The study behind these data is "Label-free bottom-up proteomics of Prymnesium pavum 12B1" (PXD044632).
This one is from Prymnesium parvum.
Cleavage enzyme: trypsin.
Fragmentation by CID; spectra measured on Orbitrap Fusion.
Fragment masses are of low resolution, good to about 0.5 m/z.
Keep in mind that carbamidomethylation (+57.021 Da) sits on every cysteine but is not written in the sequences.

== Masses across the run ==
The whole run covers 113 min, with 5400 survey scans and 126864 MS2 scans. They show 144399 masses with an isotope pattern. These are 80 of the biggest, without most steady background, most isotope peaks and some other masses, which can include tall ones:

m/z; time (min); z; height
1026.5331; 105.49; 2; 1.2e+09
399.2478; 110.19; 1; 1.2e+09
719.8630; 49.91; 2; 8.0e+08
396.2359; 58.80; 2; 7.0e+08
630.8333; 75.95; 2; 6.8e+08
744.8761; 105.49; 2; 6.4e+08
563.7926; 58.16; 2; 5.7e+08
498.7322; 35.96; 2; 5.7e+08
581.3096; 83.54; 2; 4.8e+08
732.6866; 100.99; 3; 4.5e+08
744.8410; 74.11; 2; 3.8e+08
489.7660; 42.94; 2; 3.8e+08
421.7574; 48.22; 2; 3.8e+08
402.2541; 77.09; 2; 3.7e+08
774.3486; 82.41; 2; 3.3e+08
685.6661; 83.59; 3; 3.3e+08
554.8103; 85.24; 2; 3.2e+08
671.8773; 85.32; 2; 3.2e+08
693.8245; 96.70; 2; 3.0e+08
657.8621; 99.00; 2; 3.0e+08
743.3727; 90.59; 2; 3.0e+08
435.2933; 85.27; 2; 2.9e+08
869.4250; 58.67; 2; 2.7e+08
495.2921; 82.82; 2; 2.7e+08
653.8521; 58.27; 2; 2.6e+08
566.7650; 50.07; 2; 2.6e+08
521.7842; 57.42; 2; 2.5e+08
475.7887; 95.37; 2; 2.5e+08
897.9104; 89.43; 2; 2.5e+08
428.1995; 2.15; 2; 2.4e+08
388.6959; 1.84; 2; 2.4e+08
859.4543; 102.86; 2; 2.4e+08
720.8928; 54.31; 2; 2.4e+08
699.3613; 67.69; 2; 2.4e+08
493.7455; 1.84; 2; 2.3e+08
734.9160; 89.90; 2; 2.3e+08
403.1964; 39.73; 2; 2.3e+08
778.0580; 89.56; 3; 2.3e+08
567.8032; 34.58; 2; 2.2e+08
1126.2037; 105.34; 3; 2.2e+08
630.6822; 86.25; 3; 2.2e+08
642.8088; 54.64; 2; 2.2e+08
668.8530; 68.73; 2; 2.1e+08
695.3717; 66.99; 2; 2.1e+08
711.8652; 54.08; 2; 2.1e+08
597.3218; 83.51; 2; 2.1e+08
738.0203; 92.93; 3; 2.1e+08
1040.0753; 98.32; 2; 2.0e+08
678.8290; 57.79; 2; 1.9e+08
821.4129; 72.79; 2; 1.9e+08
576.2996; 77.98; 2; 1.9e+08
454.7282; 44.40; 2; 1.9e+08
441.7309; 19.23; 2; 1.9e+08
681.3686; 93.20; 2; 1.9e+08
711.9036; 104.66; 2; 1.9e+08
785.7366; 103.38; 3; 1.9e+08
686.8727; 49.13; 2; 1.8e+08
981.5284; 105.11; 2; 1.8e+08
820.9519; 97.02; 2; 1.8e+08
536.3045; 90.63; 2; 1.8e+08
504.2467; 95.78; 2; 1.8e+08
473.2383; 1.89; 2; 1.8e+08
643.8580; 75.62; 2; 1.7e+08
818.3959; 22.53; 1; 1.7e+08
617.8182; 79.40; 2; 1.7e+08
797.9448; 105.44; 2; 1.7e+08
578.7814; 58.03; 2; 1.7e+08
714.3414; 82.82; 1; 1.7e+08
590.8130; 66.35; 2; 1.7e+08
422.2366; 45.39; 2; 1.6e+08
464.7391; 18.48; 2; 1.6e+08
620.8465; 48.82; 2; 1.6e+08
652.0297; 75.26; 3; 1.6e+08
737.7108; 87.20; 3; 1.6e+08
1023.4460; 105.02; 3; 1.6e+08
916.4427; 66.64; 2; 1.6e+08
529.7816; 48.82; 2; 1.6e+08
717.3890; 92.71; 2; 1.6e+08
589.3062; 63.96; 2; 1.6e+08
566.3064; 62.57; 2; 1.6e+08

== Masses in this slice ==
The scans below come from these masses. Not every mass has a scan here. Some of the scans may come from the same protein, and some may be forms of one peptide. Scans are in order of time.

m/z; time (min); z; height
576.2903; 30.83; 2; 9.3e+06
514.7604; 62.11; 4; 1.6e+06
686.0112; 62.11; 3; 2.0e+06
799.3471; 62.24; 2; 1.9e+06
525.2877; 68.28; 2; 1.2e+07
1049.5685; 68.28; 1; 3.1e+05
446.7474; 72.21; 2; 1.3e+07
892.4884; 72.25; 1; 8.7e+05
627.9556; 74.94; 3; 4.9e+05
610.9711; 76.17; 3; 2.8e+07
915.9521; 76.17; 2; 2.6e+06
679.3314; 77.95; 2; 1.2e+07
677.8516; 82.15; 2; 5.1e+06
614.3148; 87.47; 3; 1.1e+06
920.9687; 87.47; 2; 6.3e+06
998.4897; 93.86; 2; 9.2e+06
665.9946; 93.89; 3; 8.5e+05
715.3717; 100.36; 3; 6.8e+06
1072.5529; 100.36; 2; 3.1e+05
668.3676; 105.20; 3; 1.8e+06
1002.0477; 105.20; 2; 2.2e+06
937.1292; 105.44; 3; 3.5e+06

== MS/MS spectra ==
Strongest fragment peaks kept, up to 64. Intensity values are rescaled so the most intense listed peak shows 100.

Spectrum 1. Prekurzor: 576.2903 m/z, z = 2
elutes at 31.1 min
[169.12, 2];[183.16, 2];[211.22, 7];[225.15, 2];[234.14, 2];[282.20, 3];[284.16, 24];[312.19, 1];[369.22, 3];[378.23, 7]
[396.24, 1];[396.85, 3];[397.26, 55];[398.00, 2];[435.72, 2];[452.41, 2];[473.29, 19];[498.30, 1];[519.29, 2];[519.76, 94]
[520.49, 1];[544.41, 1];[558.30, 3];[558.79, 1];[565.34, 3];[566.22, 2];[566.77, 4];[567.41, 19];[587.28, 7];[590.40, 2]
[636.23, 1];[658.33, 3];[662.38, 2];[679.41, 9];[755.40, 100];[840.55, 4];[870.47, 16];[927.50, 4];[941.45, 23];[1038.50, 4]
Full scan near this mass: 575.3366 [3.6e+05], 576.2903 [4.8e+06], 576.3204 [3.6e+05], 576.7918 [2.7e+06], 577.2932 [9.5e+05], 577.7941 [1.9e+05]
Matches:
#1 IPADPANPNSR - 99%
Fragment annotation: 473.29 y4+; 587.28 y5+; 658.33 y6+; 755.40 y7+; 378.23 y7++; 870.47 y8+; 435.72 y8++; 941.45 y9+; 1038.50 y10+; 519.76 y10++; 211.22 b2+; 282.20 b3+; 397.26 b4+; 565.34 b6+; 679.41 b7+; 662.38 b7-NH3+; 183.16 a2+; 369.22 a4+; 567.41 prec-H2O++

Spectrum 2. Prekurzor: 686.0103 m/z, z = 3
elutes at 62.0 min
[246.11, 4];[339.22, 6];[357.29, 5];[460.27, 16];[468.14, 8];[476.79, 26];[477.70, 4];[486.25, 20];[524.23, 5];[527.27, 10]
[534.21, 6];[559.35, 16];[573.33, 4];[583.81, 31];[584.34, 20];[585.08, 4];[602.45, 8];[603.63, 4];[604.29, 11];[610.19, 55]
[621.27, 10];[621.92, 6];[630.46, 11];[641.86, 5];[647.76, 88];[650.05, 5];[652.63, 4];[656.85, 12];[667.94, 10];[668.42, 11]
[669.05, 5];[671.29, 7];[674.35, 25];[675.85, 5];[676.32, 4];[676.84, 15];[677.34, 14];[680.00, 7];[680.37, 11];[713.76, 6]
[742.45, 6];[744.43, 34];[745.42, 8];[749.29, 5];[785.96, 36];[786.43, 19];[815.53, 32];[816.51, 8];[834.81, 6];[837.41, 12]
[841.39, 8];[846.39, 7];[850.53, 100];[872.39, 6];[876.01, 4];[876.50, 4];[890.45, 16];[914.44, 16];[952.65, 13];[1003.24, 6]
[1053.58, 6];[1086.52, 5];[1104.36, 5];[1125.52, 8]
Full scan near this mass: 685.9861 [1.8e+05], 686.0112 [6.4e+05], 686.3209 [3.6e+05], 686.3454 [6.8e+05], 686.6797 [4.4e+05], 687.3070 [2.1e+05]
Matches:
#1 DLKESDSDLTHANAVATIR - 99%
Fragment annotation: 460.27 y4+; 559.35 y5+; 630.46 y6+; 744.43 y7+; 815.53 y8+; 952.65 y9+; 476.79 y9++; 1053.58 y10+; 527.27 y10++; 583.81 y11++; 742.45 y14++; 785.96 y15++; 850.53 y16++; 914.44 y17++; 610.19 y17+++; 357.29 b3+; 486.25 b4+; 573.33 b5+; 890.45 b8+; 621.27 b11++; 656.85 b12++; 713.76 b13++; 749.29 b14++; 339.22 b3-H2O+; 671.29 b6-NH3+; 872.39 b8-H2O+; 1086.52 b10-H2O+; 876.01 b17-H2O++; 647.76 y18+++ or b12-H2O++; 680.37 prec-H2O+++; 745.42 y7+ isotope; 816.51 y8+ isotope

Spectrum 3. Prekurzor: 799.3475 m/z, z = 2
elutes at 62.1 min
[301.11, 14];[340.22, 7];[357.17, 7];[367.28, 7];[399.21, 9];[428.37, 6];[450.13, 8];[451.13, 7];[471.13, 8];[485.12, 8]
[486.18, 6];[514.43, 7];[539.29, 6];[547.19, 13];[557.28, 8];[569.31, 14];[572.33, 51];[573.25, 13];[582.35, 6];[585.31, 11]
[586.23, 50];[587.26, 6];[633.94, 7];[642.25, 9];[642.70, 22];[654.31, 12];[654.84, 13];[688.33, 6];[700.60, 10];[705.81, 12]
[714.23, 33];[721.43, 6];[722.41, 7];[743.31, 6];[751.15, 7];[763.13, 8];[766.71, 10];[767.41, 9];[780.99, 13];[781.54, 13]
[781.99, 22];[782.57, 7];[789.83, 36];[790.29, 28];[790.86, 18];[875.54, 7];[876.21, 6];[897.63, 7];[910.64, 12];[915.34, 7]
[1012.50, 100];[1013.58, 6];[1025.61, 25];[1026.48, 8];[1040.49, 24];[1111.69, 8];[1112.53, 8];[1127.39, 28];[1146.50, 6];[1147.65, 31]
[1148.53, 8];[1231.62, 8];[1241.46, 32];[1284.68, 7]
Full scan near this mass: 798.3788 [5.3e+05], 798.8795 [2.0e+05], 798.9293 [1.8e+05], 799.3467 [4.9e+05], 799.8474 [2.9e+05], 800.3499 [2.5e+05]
Matches:
#1 VAWNDPSNEAM[Oxidation]GYK - 99%
Fragment annotation: 367.28 y3+; 585.31 y5+; 714.23 y6+; 915.34 y8+; 1012.50 y9+; 1127.39 y10+; 1241.46 y11+; 357.17 b3+; 471.13 b4+; 586.23 b5+; 569.31 b5-NH3+; 790.29 prec-H2O++; 587.26 b5+ isotope; 1013.58 y9+ isotope

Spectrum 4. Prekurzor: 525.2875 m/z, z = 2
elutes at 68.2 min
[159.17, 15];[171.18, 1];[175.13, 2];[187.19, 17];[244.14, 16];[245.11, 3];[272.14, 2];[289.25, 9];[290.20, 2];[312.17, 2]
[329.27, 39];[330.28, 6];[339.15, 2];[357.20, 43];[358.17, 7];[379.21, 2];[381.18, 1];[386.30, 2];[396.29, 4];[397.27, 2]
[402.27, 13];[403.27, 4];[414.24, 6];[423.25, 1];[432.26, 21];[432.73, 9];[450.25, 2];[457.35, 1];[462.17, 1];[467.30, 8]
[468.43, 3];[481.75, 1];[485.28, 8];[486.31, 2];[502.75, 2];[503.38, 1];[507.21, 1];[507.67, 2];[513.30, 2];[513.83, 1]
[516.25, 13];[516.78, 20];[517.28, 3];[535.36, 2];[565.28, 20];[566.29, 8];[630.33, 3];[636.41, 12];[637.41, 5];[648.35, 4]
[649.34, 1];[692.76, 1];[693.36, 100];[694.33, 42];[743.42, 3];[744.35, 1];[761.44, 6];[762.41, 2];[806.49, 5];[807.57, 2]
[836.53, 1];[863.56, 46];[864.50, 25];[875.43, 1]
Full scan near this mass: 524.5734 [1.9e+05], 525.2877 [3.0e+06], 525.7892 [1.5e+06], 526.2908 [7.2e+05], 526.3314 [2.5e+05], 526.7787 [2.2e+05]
Matches:
#1 SVGIGAYINR - 99%
Fragment annotation: 289.25 y2+; 402.27 y3+; 565.28 y4+; 636.41 y5+; 693.36 y6+; 806.49 y7+; 863.56 y8+; 432.26 y8++; 187.19 b2+; 244.14 b3+; 357.20 b4+; 414.24 b5+; 485.28 b6+; 648.35 b7+; 761.44 b8+; 396.29 b5-H2O+; 467.30 b6-H2O+; 630.33 b7-H2O+; 743.42 b8-H2O+; 159.17 a2+; 329.27 a4+; 386.30 a5+; 516.25 prec-H2O++; 358.17 b4+ isotope; 403.27 y3+ isotope; 468.43 b6-H2O+ isotope; 486.31 b6+ isotope; 566.29 y4+ isotope; 637.41 y5+ isotope; 649.34 b7+ isotope; 694.33 y6+ isotope; 744.35 b8-H2O+ isotope; 762.41 b8+ isotope; 807.57 y7+ isotope; 864.50 y8+ isotope

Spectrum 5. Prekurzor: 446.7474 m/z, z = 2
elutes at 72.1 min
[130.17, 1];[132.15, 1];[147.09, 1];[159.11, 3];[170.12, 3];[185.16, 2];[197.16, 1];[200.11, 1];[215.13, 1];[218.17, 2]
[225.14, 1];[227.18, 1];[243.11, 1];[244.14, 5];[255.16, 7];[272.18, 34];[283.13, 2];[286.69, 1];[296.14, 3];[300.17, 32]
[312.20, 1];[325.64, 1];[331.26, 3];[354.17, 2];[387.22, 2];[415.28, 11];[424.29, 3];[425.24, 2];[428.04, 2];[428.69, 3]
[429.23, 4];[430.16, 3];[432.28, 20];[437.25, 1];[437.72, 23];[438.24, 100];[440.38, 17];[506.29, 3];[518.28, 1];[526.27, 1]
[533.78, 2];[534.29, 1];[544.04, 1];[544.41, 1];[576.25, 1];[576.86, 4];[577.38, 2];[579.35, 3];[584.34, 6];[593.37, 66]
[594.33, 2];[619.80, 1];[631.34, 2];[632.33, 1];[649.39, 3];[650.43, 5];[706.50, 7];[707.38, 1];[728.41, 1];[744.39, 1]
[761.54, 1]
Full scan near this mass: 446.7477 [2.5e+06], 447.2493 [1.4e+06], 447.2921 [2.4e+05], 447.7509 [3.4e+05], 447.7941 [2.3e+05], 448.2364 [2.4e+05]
Matches:
#1 WLSYVPK - 99%
Fragment annotation: 244.14 y2+; 506.29 y4+; 593.37 y5+; 706.50 y6+; 300.17 b2+; 387.22 b3+; 649.39 b5+; 283.13 b2-NH3+; 631.34 b5-H2O+; 272.18 a2+; 438.24 prec-H2O++; 594.33 y5+ isotope; 632.33 b5-H2O+ isotope; 707.38 y6+ isotope

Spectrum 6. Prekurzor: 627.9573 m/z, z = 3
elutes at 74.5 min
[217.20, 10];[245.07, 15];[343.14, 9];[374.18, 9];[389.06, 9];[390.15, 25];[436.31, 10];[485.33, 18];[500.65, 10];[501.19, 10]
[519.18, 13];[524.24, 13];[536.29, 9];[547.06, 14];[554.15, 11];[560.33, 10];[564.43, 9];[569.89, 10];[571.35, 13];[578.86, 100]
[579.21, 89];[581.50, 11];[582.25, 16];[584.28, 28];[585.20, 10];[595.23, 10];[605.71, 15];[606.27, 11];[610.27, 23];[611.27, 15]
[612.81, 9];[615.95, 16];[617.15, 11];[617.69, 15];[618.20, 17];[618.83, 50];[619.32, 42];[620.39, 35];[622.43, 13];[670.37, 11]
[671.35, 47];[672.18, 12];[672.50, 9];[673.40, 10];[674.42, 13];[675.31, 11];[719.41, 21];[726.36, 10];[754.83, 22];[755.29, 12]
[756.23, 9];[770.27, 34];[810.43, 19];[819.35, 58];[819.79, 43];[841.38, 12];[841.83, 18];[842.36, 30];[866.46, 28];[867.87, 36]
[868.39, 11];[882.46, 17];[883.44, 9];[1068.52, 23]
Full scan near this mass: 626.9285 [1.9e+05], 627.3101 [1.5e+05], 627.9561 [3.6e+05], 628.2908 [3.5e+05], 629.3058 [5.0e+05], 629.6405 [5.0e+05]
Matches:
#1 FPEGVFHGEYVTEGGEK - 99%
Fragment annotation: 390.15 y4+; 519.18 y5+; 719.41 y7+; 882.46 y8+; 1068.52 y10+; 726.36 y13++; 754.83 y14++; 819.35 y15++; 867.87 y16++; 579.21 y16+++; 245.07 b2+; 374.18 b3+; 436.31 b8++; 582.25 b10++; 217.20 a2+; 883.44 y8+ isotope

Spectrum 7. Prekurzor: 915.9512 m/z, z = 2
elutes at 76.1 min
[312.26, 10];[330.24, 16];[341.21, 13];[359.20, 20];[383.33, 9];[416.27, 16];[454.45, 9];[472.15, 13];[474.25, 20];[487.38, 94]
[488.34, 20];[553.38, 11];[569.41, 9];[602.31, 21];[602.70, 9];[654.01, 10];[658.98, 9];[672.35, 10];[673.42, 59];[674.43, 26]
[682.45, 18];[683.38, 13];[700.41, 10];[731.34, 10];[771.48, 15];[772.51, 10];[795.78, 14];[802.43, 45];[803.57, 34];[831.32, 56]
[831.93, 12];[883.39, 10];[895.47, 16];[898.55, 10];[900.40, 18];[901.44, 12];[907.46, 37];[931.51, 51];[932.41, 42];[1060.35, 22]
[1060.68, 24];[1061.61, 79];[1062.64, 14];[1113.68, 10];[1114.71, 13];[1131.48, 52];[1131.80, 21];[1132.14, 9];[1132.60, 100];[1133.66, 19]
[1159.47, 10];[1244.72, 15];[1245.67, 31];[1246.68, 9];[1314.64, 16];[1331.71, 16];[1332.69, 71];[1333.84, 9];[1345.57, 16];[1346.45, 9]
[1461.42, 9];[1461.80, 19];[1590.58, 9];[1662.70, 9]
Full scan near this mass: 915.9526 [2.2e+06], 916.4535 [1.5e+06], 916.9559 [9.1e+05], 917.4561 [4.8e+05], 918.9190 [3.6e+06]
Matches:
#1 AVAEESLAEEEADALRK - 99%
Fragment annotation: 416.27 y3+; 487.38 y4+; 602.31 y5+; 673.42 y6+; 802.43 y7+; 931.51 y8+; 1131.48 y10+; 1244.72 y11+; 1331.71 y12+; 831.32 y15++; 700.41 b7+; 771.48 b8+; 900.40 b9+; 1314.64 y12-NH3+; 682.45 b7-H2O+; 472.15 a5+; 672.35 a7+; 488.34 y4+ isotope; 674.43 y6+ isotope; 772.51 b8+ isotope; 901.44 b9+ isotope

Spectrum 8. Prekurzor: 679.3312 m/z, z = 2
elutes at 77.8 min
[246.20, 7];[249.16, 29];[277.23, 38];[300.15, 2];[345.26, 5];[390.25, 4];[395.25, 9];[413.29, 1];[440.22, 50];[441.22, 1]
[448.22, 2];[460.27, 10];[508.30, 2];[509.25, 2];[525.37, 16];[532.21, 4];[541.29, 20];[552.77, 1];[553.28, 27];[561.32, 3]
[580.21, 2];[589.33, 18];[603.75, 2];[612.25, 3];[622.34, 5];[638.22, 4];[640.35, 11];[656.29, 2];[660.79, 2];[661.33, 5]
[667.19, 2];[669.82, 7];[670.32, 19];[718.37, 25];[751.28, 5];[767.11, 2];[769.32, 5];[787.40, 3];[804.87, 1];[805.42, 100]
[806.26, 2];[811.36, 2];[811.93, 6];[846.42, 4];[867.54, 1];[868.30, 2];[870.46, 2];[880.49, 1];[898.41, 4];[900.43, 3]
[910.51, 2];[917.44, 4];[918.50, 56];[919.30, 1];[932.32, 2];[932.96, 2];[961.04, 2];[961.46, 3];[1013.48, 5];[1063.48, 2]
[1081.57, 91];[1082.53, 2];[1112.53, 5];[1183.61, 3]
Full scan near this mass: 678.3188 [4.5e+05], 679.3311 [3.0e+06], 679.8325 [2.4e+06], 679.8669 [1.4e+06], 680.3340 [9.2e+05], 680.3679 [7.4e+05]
Matches:
#1 YLYLSEEDVAR - 99%
Fragment annotation: 246.20 y2+; 345.26 y3+; 460.27 y4+; 589.33 y5+; 718.37 y6+; 805.42 y7+; 918.50 y8+; 1081.57 y9+; 541.29 y9++; 277.23 b2+; 440.22 b3+; 553.28 b4+; 640.35 b5+; 769.32 b6+; 898.41 b7+; 1013.48 b8+; 1112.53 b9+; 1183.61 b10+; 787.40 y7-H2O+; 900.43 y8-H2O+; 1063.48 y9-H2O+; 622.34 b5-H2O+; 880.49 b7-H2O+; 249.16 a2+; 525.37 a4+; 670.32 prec-H2O++; 441.22 b3+ isotope; 806.26 y7+ isotope; 1082.53 y9+ isotope

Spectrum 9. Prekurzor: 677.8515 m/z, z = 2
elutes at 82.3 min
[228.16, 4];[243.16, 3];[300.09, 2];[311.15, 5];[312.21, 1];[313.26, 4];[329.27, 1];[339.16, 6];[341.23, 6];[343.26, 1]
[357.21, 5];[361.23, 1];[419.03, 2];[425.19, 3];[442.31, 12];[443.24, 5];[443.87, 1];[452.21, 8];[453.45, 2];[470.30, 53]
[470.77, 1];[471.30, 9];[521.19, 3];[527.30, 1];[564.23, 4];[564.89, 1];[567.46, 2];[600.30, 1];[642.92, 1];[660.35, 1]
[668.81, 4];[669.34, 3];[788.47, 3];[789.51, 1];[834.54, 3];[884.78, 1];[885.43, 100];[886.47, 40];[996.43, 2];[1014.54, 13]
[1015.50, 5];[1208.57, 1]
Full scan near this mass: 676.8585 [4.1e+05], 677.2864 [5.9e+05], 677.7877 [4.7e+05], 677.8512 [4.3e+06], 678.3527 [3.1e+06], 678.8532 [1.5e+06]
Matches:
#1 GGILEPPGICDVK - 99%
Fragment annotation: 361.23 y3+; 521.19 y4+; 788.47 y7+; 885.43 y8+; 1014.54 y9+; 564.23 y10++; 341.23 b4+; 470.30 b5+; 567.46 b6+; 834.54 b9+; 452.21 b5-H2O+; 313.26 a4+; 442.31 a5+; 668.81 prec-H2O++; 789.51 y7+ isotope; 886.47 y8+ isotope; 1015.50 y9+ isotope

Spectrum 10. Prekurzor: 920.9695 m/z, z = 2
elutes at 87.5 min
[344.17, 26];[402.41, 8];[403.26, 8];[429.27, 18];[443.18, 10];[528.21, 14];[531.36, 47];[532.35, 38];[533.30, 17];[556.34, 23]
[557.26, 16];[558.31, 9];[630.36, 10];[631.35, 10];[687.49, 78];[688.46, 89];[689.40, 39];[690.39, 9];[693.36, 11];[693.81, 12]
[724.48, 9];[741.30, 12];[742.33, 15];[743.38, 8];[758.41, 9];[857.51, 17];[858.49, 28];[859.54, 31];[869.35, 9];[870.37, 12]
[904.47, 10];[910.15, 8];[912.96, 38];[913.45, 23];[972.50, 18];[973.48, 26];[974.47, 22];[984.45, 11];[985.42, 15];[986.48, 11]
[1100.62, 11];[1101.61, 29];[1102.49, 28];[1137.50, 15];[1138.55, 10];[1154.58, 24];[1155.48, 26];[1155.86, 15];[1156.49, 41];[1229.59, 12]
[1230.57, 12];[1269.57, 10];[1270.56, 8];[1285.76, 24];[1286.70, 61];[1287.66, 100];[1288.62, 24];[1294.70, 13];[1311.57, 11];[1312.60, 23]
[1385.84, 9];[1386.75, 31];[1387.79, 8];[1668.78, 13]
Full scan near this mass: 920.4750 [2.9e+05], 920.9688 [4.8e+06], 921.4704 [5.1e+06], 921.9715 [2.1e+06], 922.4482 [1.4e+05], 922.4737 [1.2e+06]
Matches:
#1 LDDIVGQQDGIGVENLR - 99%
Fragment annotation: 402.41 y3+; 531.36 y4+; 630.36 y5+; 687.49 y6+; 857.51 y8+; 972.50 y9+; 1100.62 y10+; 1285.76 y12+; 344.17 b3+; 556.34 b5+; 741.30 b7+; 869.35 b8+; 984.45 b9+; 1154.58 b11+; 724.48 b7-NH3+; 1137.50 b11-NH3+; 429.27 a4+ or y8++; 912.96 prec-NH3++; 1138.55 b11-NH3+ isotope

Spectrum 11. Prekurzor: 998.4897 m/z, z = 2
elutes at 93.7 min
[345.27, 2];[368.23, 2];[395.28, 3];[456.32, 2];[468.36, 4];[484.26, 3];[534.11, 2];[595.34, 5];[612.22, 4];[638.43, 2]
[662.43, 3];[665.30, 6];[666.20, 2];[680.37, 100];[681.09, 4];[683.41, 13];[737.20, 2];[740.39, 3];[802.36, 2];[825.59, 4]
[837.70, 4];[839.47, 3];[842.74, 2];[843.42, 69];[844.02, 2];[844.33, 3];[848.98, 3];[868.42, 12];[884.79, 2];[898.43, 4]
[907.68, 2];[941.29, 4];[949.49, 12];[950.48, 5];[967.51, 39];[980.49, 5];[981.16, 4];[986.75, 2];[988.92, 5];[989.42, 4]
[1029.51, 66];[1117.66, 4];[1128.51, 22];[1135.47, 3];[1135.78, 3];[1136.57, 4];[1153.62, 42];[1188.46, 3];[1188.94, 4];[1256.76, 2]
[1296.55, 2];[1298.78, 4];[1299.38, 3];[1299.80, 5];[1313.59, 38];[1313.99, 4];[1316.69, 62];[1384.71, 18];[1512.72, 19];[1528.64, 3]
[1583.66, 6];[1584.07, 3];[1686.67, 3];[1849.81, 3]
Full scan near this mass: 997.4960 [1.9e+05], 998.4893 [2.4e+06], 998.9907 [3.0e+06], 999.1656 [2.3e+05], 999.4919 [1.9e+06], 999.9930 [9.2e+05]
Matches:
#1 EAVLAQAGQVWYPDSAYK - 99%
Fragment annotation: 468.36 y4+; 680.37 y6+; 843.42 y7+; 1029.51 y8+; 1128.51 y9+; 1256.76 y10+; 1313.59 y11+; 1384.71 y12+; 1512.72 y13+; 848.98 y15++; 898.43 y16++; 484.26 b5+; 612.22 b6+; 683.41 b7+; 740.39 b8+; 868.42 b9+; 967.51 b10+; 1153.62 b11+; 1316.69 b12+; 1528.64 b14+; 1849.81 b17+; 662.43 y6-H2O+; 1296.55 y11-NH3+; 395.28 b4-H2O+; 595.34 b6-NH3+; 665.30 b7-H2O+; 949.49 b10-H2O+; 1136.57 b11-NH3+; 1298.78 b12-H2O+; 1299.80 b12-NH3+; 456.32 a5+; 666.20 b7-H2O+ isotope

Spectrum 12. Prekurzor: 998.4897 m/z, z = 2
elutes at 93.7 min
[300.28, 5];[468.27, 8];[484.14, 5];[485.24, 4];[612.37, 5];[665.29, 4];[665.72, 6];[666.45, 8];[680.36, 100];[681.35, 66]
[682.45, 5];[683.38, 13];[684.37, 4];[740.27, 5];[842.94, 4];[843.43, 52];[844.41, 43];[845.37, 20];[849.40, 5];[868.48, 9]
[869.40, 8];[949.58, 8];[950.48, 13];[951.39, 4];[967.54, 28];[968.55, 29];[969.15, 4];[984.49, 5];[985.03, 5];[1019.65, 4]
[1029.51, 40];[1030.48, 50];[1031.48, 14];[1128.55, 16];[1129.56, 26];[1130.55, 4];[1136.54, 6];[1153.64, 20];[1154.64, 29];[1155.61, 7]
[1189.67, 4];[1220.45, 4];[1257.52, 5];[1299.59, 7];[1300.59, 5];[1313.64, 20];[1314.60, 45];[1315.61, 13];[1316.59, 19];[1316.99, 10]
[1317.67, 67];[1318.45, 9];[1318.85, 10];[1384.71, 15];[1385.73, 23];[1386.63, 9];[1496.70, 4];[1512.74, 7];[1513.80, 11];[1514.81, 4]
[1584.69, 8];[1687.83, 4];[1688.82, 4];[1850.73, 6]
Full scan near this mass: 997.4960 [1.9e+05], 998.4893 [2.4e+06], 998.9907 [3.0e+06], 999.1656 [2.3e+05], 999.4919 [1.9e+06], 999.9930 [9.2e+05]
The same precursor as scan 11 and at about the same time. Recurring here: scan 11's y4+, y6+, y7+, y8+, y9+, y11+, y12+ and y13+.
Matches:
#1 EAVLAQAGQVWYPDSAYK - 99%
Fragment annotation: 468.27 y4+; 680.36 y6+; 843.43 y7+; 1029.51 y8+; 1128.55 y9+; 1313.64 y11+; 1384.71 y12+; 1512.74 y13+; 300.28 b3+; 612.37 b6+; 683.38 b7+; 868.48 b9+; 967.54 b10+; 1153.64 b11+; 1316.59 b12+; 665.29 b7-H2O+; 666.45 b7-NH3+; 949.58 b10-H2O+; 950.48 b10-NH3+; 1136.54 b11-NH3+; 1299.59 b12-NH3+; 1385.73 a13+; 684.37 b7+ isotope; 951.39 b10-NH3+ isotope; 1300.59 b12-NH3+ isotope

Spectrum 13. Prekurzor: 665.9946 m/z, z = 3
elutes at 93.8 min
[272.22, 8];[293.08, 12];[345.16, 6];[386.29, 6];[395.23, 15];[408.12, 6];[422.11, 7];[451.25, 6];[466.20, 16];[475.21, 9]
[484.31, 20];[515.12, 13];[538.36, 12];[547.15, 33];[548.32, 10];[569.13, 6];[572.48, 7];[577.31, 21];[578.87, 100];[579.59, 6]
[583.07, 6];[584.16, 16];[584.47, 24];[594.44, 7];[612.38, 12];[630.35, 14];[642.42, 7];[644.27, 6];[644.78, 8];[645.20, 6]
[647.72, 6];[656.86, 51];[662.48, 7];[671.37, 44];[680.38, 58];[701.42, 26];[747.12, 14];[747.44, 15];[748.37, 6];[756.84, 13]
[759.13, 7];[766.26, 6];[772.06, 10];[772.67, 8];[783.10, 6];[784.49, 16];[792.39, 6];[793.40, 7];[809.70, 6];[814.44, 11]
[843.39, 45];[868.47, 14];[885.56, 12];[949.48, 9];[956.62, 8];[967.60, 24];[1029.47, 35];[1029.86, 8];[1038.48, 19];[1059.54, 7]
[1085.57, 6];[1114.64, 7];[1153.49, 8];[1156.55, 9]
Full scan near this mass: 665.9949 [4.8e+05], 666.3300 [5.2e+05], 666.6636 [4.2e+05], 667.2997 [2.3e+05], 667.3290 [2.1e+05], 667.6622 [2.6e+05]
The same neutral mass as scan 11, at another charge and at about the same time. Shared peaks include scan 11's b5+, b6+, b9+, b10+, b11+, y6+, y7+ and y8+.
Matches:
#1 EAVLAQAGQVWYPDSAYK - 99%
Fragment annotation: 680.38 y6+; 843.39 y7+; 1029.47 y8+; 656.86 y11++; 756.84 y13++; 792.39 y14++; 484.31 b5+; 612.38 b6+; 868.47 b9+; 967.60 b10+; 1153.49 b11+; 577.31 b11++; 293.08 y2-NH3+; 451.25 y4-NH3+; 395.23 b4-H2O+; 466.20 b5-H2O+; 594.44 b6-H2O+; 272.22 a3+

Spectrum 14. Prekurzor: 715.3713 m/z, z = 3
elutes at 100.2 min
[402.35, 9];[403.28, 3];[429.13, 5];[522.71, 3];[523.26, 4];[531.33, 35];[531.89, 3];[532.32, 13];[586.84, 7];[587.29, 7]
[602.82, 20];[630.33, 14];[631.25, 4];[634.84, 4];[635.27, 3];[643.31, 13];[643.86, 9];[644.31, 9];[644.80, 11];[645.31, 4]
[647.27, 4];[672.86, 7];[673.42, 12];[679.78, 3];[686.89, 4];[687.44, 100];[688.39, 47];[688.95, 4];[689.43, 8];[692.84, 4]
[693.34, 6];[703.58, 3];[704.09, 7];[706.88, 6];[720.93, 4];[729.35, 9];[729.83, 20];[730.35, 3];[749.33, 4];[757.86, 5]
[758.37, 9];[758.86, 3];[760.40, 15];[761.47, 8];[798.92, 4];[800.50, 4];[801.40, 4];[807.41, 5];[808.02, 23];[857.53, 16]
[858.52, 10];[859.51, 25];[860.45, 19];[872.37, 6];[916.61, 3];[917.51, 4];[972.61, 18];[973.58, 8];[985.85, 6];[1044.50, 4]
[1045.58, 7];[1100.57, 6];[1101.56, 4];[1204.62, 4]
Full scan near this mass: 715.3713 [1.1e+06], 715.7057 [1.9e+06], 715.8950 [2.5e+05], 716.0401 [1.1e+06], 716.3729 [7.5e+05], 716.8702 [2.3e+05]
Relative to scan 10, this peptide measures about 303.17 Da heavier. Shared peaks include scan 10's y3+, y4+, y6+, y8+, y9+ and y10+. Moved by the same mass: that scan's b3+ to 647.27 (b5+ here), b5+ to 859.51 (b7+ here), b7+ to 1044.50 (b9+ here).
Matches:
#1 FRLDDIVGQQDGIGVENLR - 99%
Fragment annotation: 402.35 y3+; 531.33 y4+; 687.44 y6+; 800.50 y7+; 857.53 y8+; 972.61 y9+; 1100.57 y10+; 643.31 y12++; 647.27 b5+; 760.40 b6+; 859.51 b7+; 916.61 b8+; 1044.50 b9+; 586.84 b10++; 644.80 b11++; 672.86 b12++; 729.83 b13++; 758.37 b14++; 630.33 y5+ or b5-NH3+; 403.28 y3+ isotope; 688.39 y6+ isotope; 761.47 b6+ isotope; 858.52 y8+ isotope; 973.58 y9+ isotope; 1101.56 y10+ isotope

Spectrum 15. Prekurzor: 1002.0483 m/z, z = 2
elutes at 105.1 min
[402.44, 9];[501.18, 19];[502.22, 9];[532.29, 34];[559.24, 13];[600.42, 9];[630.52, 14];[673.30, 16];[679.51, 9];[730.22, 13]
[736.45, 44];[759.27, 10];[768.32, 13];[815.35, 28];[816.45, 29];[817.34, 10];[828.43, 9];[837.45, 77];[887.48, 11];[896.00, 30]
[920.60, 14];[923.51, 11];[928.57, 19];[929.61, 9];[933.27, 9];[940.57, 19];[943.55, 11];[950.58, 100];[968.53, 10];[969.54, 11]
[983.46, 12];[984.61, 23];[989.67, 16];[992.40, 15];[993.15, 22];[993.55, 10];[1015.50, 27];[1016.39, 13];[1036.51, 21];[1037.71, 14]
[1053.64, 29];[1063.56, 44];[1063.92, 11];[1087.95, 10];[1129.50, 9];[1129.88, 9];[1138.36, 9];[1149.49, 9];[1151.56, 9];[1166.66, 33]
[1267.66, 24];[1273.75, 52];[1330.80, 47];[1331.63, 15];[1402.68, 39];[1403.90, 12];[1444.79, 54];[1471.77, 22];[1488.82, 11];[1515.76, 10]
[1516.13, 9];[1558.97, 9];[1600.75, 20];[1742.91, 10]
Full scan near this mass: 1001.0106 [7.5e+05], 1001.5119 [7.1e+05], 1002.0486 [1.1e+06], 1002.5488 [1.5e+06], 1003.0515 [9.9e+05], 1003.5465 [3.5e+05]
Matches:
#1 VIQM[Oxidation]ANGPIILTGFSALNK - 99%
Fragment annotation: 532.29 y5+; 679.51 y6+; 736.45 y7+; 837.45 y8+; 950.58 y9+; 1063.56 y10+; 1273.75 y12+; 1330.80 y13+; 1444.79 y14+; 1515.76 y15+; 896.00 y17++; 559.24 b5+; 673.30 b6+; 730.22 b7+; 940.57 b9+; 1053.64 b10+; 1166.66 b11+; 1267.66 b12+; 1471.77 b14+; 1558.97 b15+; 1742.91 b17+; 923.51 b9-NH3+; 1036.51 b10-NH3+; 993.15 prec-H2O++; 1331.63 y13+ isotope

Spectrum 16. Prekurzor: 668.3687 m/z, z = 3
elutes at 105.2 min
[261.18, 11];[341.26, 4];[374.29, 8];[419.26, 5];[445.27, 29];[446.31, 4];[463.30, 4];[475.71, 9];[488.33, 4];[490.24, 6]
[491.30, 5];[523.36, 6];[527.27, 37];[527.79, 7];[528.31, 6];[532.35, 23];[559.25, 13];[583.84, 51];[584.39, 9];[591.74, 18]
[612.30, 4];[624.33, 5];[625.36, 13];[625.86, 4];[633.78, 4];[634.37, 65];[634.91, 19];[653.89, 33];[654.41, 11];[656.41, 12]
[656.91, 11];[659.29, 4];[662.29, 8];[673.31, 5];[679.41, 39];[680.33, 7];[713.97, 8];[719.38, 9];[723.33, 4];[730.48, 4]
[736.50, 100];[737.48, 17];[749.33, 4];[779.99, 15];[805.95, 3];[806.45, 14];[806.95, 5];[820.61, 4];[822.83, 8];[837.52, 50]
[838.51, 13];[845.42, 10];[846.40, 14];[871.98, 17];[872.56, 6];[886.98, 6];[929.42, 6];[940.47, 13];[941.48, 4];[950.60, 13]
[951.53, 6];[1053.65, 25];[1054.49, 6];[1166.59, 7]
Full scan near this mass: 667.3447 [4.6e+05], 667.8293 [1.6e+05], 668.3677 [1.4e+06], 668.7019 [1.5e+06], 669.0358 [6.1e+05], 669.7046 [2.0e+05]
Same neutral mass as scan 15, in a different charge state and at about the same time. Shared peaks include that scan's b7+, b9+, b10+, b11+, y5+, y6+, y8+ and y9+.
Matches:
#1 VIQM[Oxidation]ANGPIILTGFSALNK - 99%
Fragment annotation: 261.18 y2+; 374.29 y3+; 445.27 y4+; 532.35 y5+; 679.41 y6+; 837.52 y8+; 419.26 y8++; 950.60 y9+; 475.71 y9++; 341.26 b3+; 488.33 b4+; 559.25 b5+; 673.31 b6+; 730.48 b7+; 940.47 b9+; 1053.65 b10+; 527.27 b10++; 1166.59 b11+; 583.84 b11++; 634.37 b12++; 779.99 b15++; 871.98 b17++; 719.38 y7-NH3+; 523.36 y10-H2O++; 656.91 y13-H2O++; 713.97 y14-H2O++; 886.98 y17-H2O++; 656.41 b6-NH3+; 625.36 b12-H2O++; 653.89 b13-H2O++; 806.45 b16-H2O++; 736.50 y7+ or b14++; 446.31 y4+ isotope; 680.33 y6+ isotope; 838.51 y8+ isotope; 941.48 b9+ isotope; 951.53 y9+ isotope; 1054.49 b10+ isotope

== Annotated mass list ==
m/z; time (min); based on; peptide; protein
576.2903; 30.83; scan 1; IPADPANPNSR; Acetyl-CoA carboxylase (A0AB34IBJ9)
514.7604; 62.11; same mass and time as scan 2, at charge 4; DLKESDSDLTHANAVATIR; Acetyl-CoA carboxylase (A0AB34IBJ9)
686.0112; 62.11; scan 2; DLKESDSDLTHANAVATIR; Acetyl-CoA carboxylase (A0AB34IBJ9)
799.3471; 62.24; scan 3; VAWNDPSNEAM[Oxidation]GYK; Acetyl-CoA carboxylase (A0AB34IBJ9)
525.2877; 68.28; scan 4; SVGIGAYINR; Acetyl-CoA carboxylase (A0AB34IBJ9)
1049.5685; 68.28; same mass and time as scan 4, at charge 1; SVGIGAYINR; Acetyl-CoA carboxylase (A0AB34IBJ9)
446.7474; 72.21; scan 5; WLSYVPK; Acetyl-CoA carboxylase (A0AB34IBJ9)
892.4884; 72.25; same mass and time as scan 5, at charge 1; WLSYVPK; Acetyl-CoA carboxylase (A0AB34IBJ9)
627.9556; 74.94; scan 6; FPEGVFHGEYVTEGGEK; Acetyl-CoA carboxylase (A0AB34IBJ9)
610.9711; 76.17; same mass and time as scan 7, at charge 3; AVAEESLAEEEADALRK; Acetyl-CoA carboxylase (A0AB34IBJ9)
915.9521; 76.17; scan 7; AVAEESLAEEEADALRK; Acetyl-CoA carboxylase (A0AB34IBJ9)
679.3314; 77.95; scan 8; YLYLSEEDVAR; Acetyl-CoA carboxylase (A0AB34IBJ9)
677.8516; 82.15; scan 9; GGILEPPGICDVK; Acetyl-CoA carboxylase (A0AB34IBJ9)
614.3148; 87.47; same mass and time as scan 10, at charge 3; LDDIVGQQDGIGVENLR; Acetyl-CoA carboxylase (A0AB34IBJ9)
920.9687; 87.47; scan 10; LDDIVGQQDGIGVENLR; Acetyl-CoA carboxylase (A0AB34IBJ9)
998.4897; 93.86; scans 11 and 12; EAVLAQAGQVWYPDSAYK; Acetyl-CoA carboxylase (A0AB34IBJ9)
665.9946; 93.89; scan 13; EAVLAQAGQVWYPDSAYK; Acetyl-CoA carboxylase (A0AB34IBJ9)
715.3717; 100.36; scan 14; FRLDDIVGQQDGIGVENLR; Acetyl-CoA carboxylase (A0AB34IBJ9)
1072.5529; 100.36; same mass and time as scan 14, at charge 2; FRLDDIVGQQDGIGVENLR; Acetyl-CoA carboxylase (A0AB34IBJ9)
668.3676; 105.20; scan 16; VIQM[Oxidation]ANGPIILTGFSALNK; Acetyl-CoA carboxylase (A0AB34IBJ9)
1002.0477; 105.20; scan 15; VIQM[Oxidation]ANGPIILTGFSALNK; Acetyl-CoA carboxylase (A0AB34IBJ9)
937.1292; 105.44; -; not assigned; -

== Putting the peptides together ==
- Scans 1, 2, 3, 4, 5, 6, 7, 8, 9, 10, 11, 12, 13, 14, 15 and 16: 13 peptides of Acetyl-CoA carboxylase (AB1Y20_014521, A0AB34IBJ9). These scans cover residues 1611-1652, 1654-1672, 1698-1707, 1712-1730, 1772-1778, 1869-1897, 1988-2000, 2025-2041 and 2106-2124 of its 2184 residues.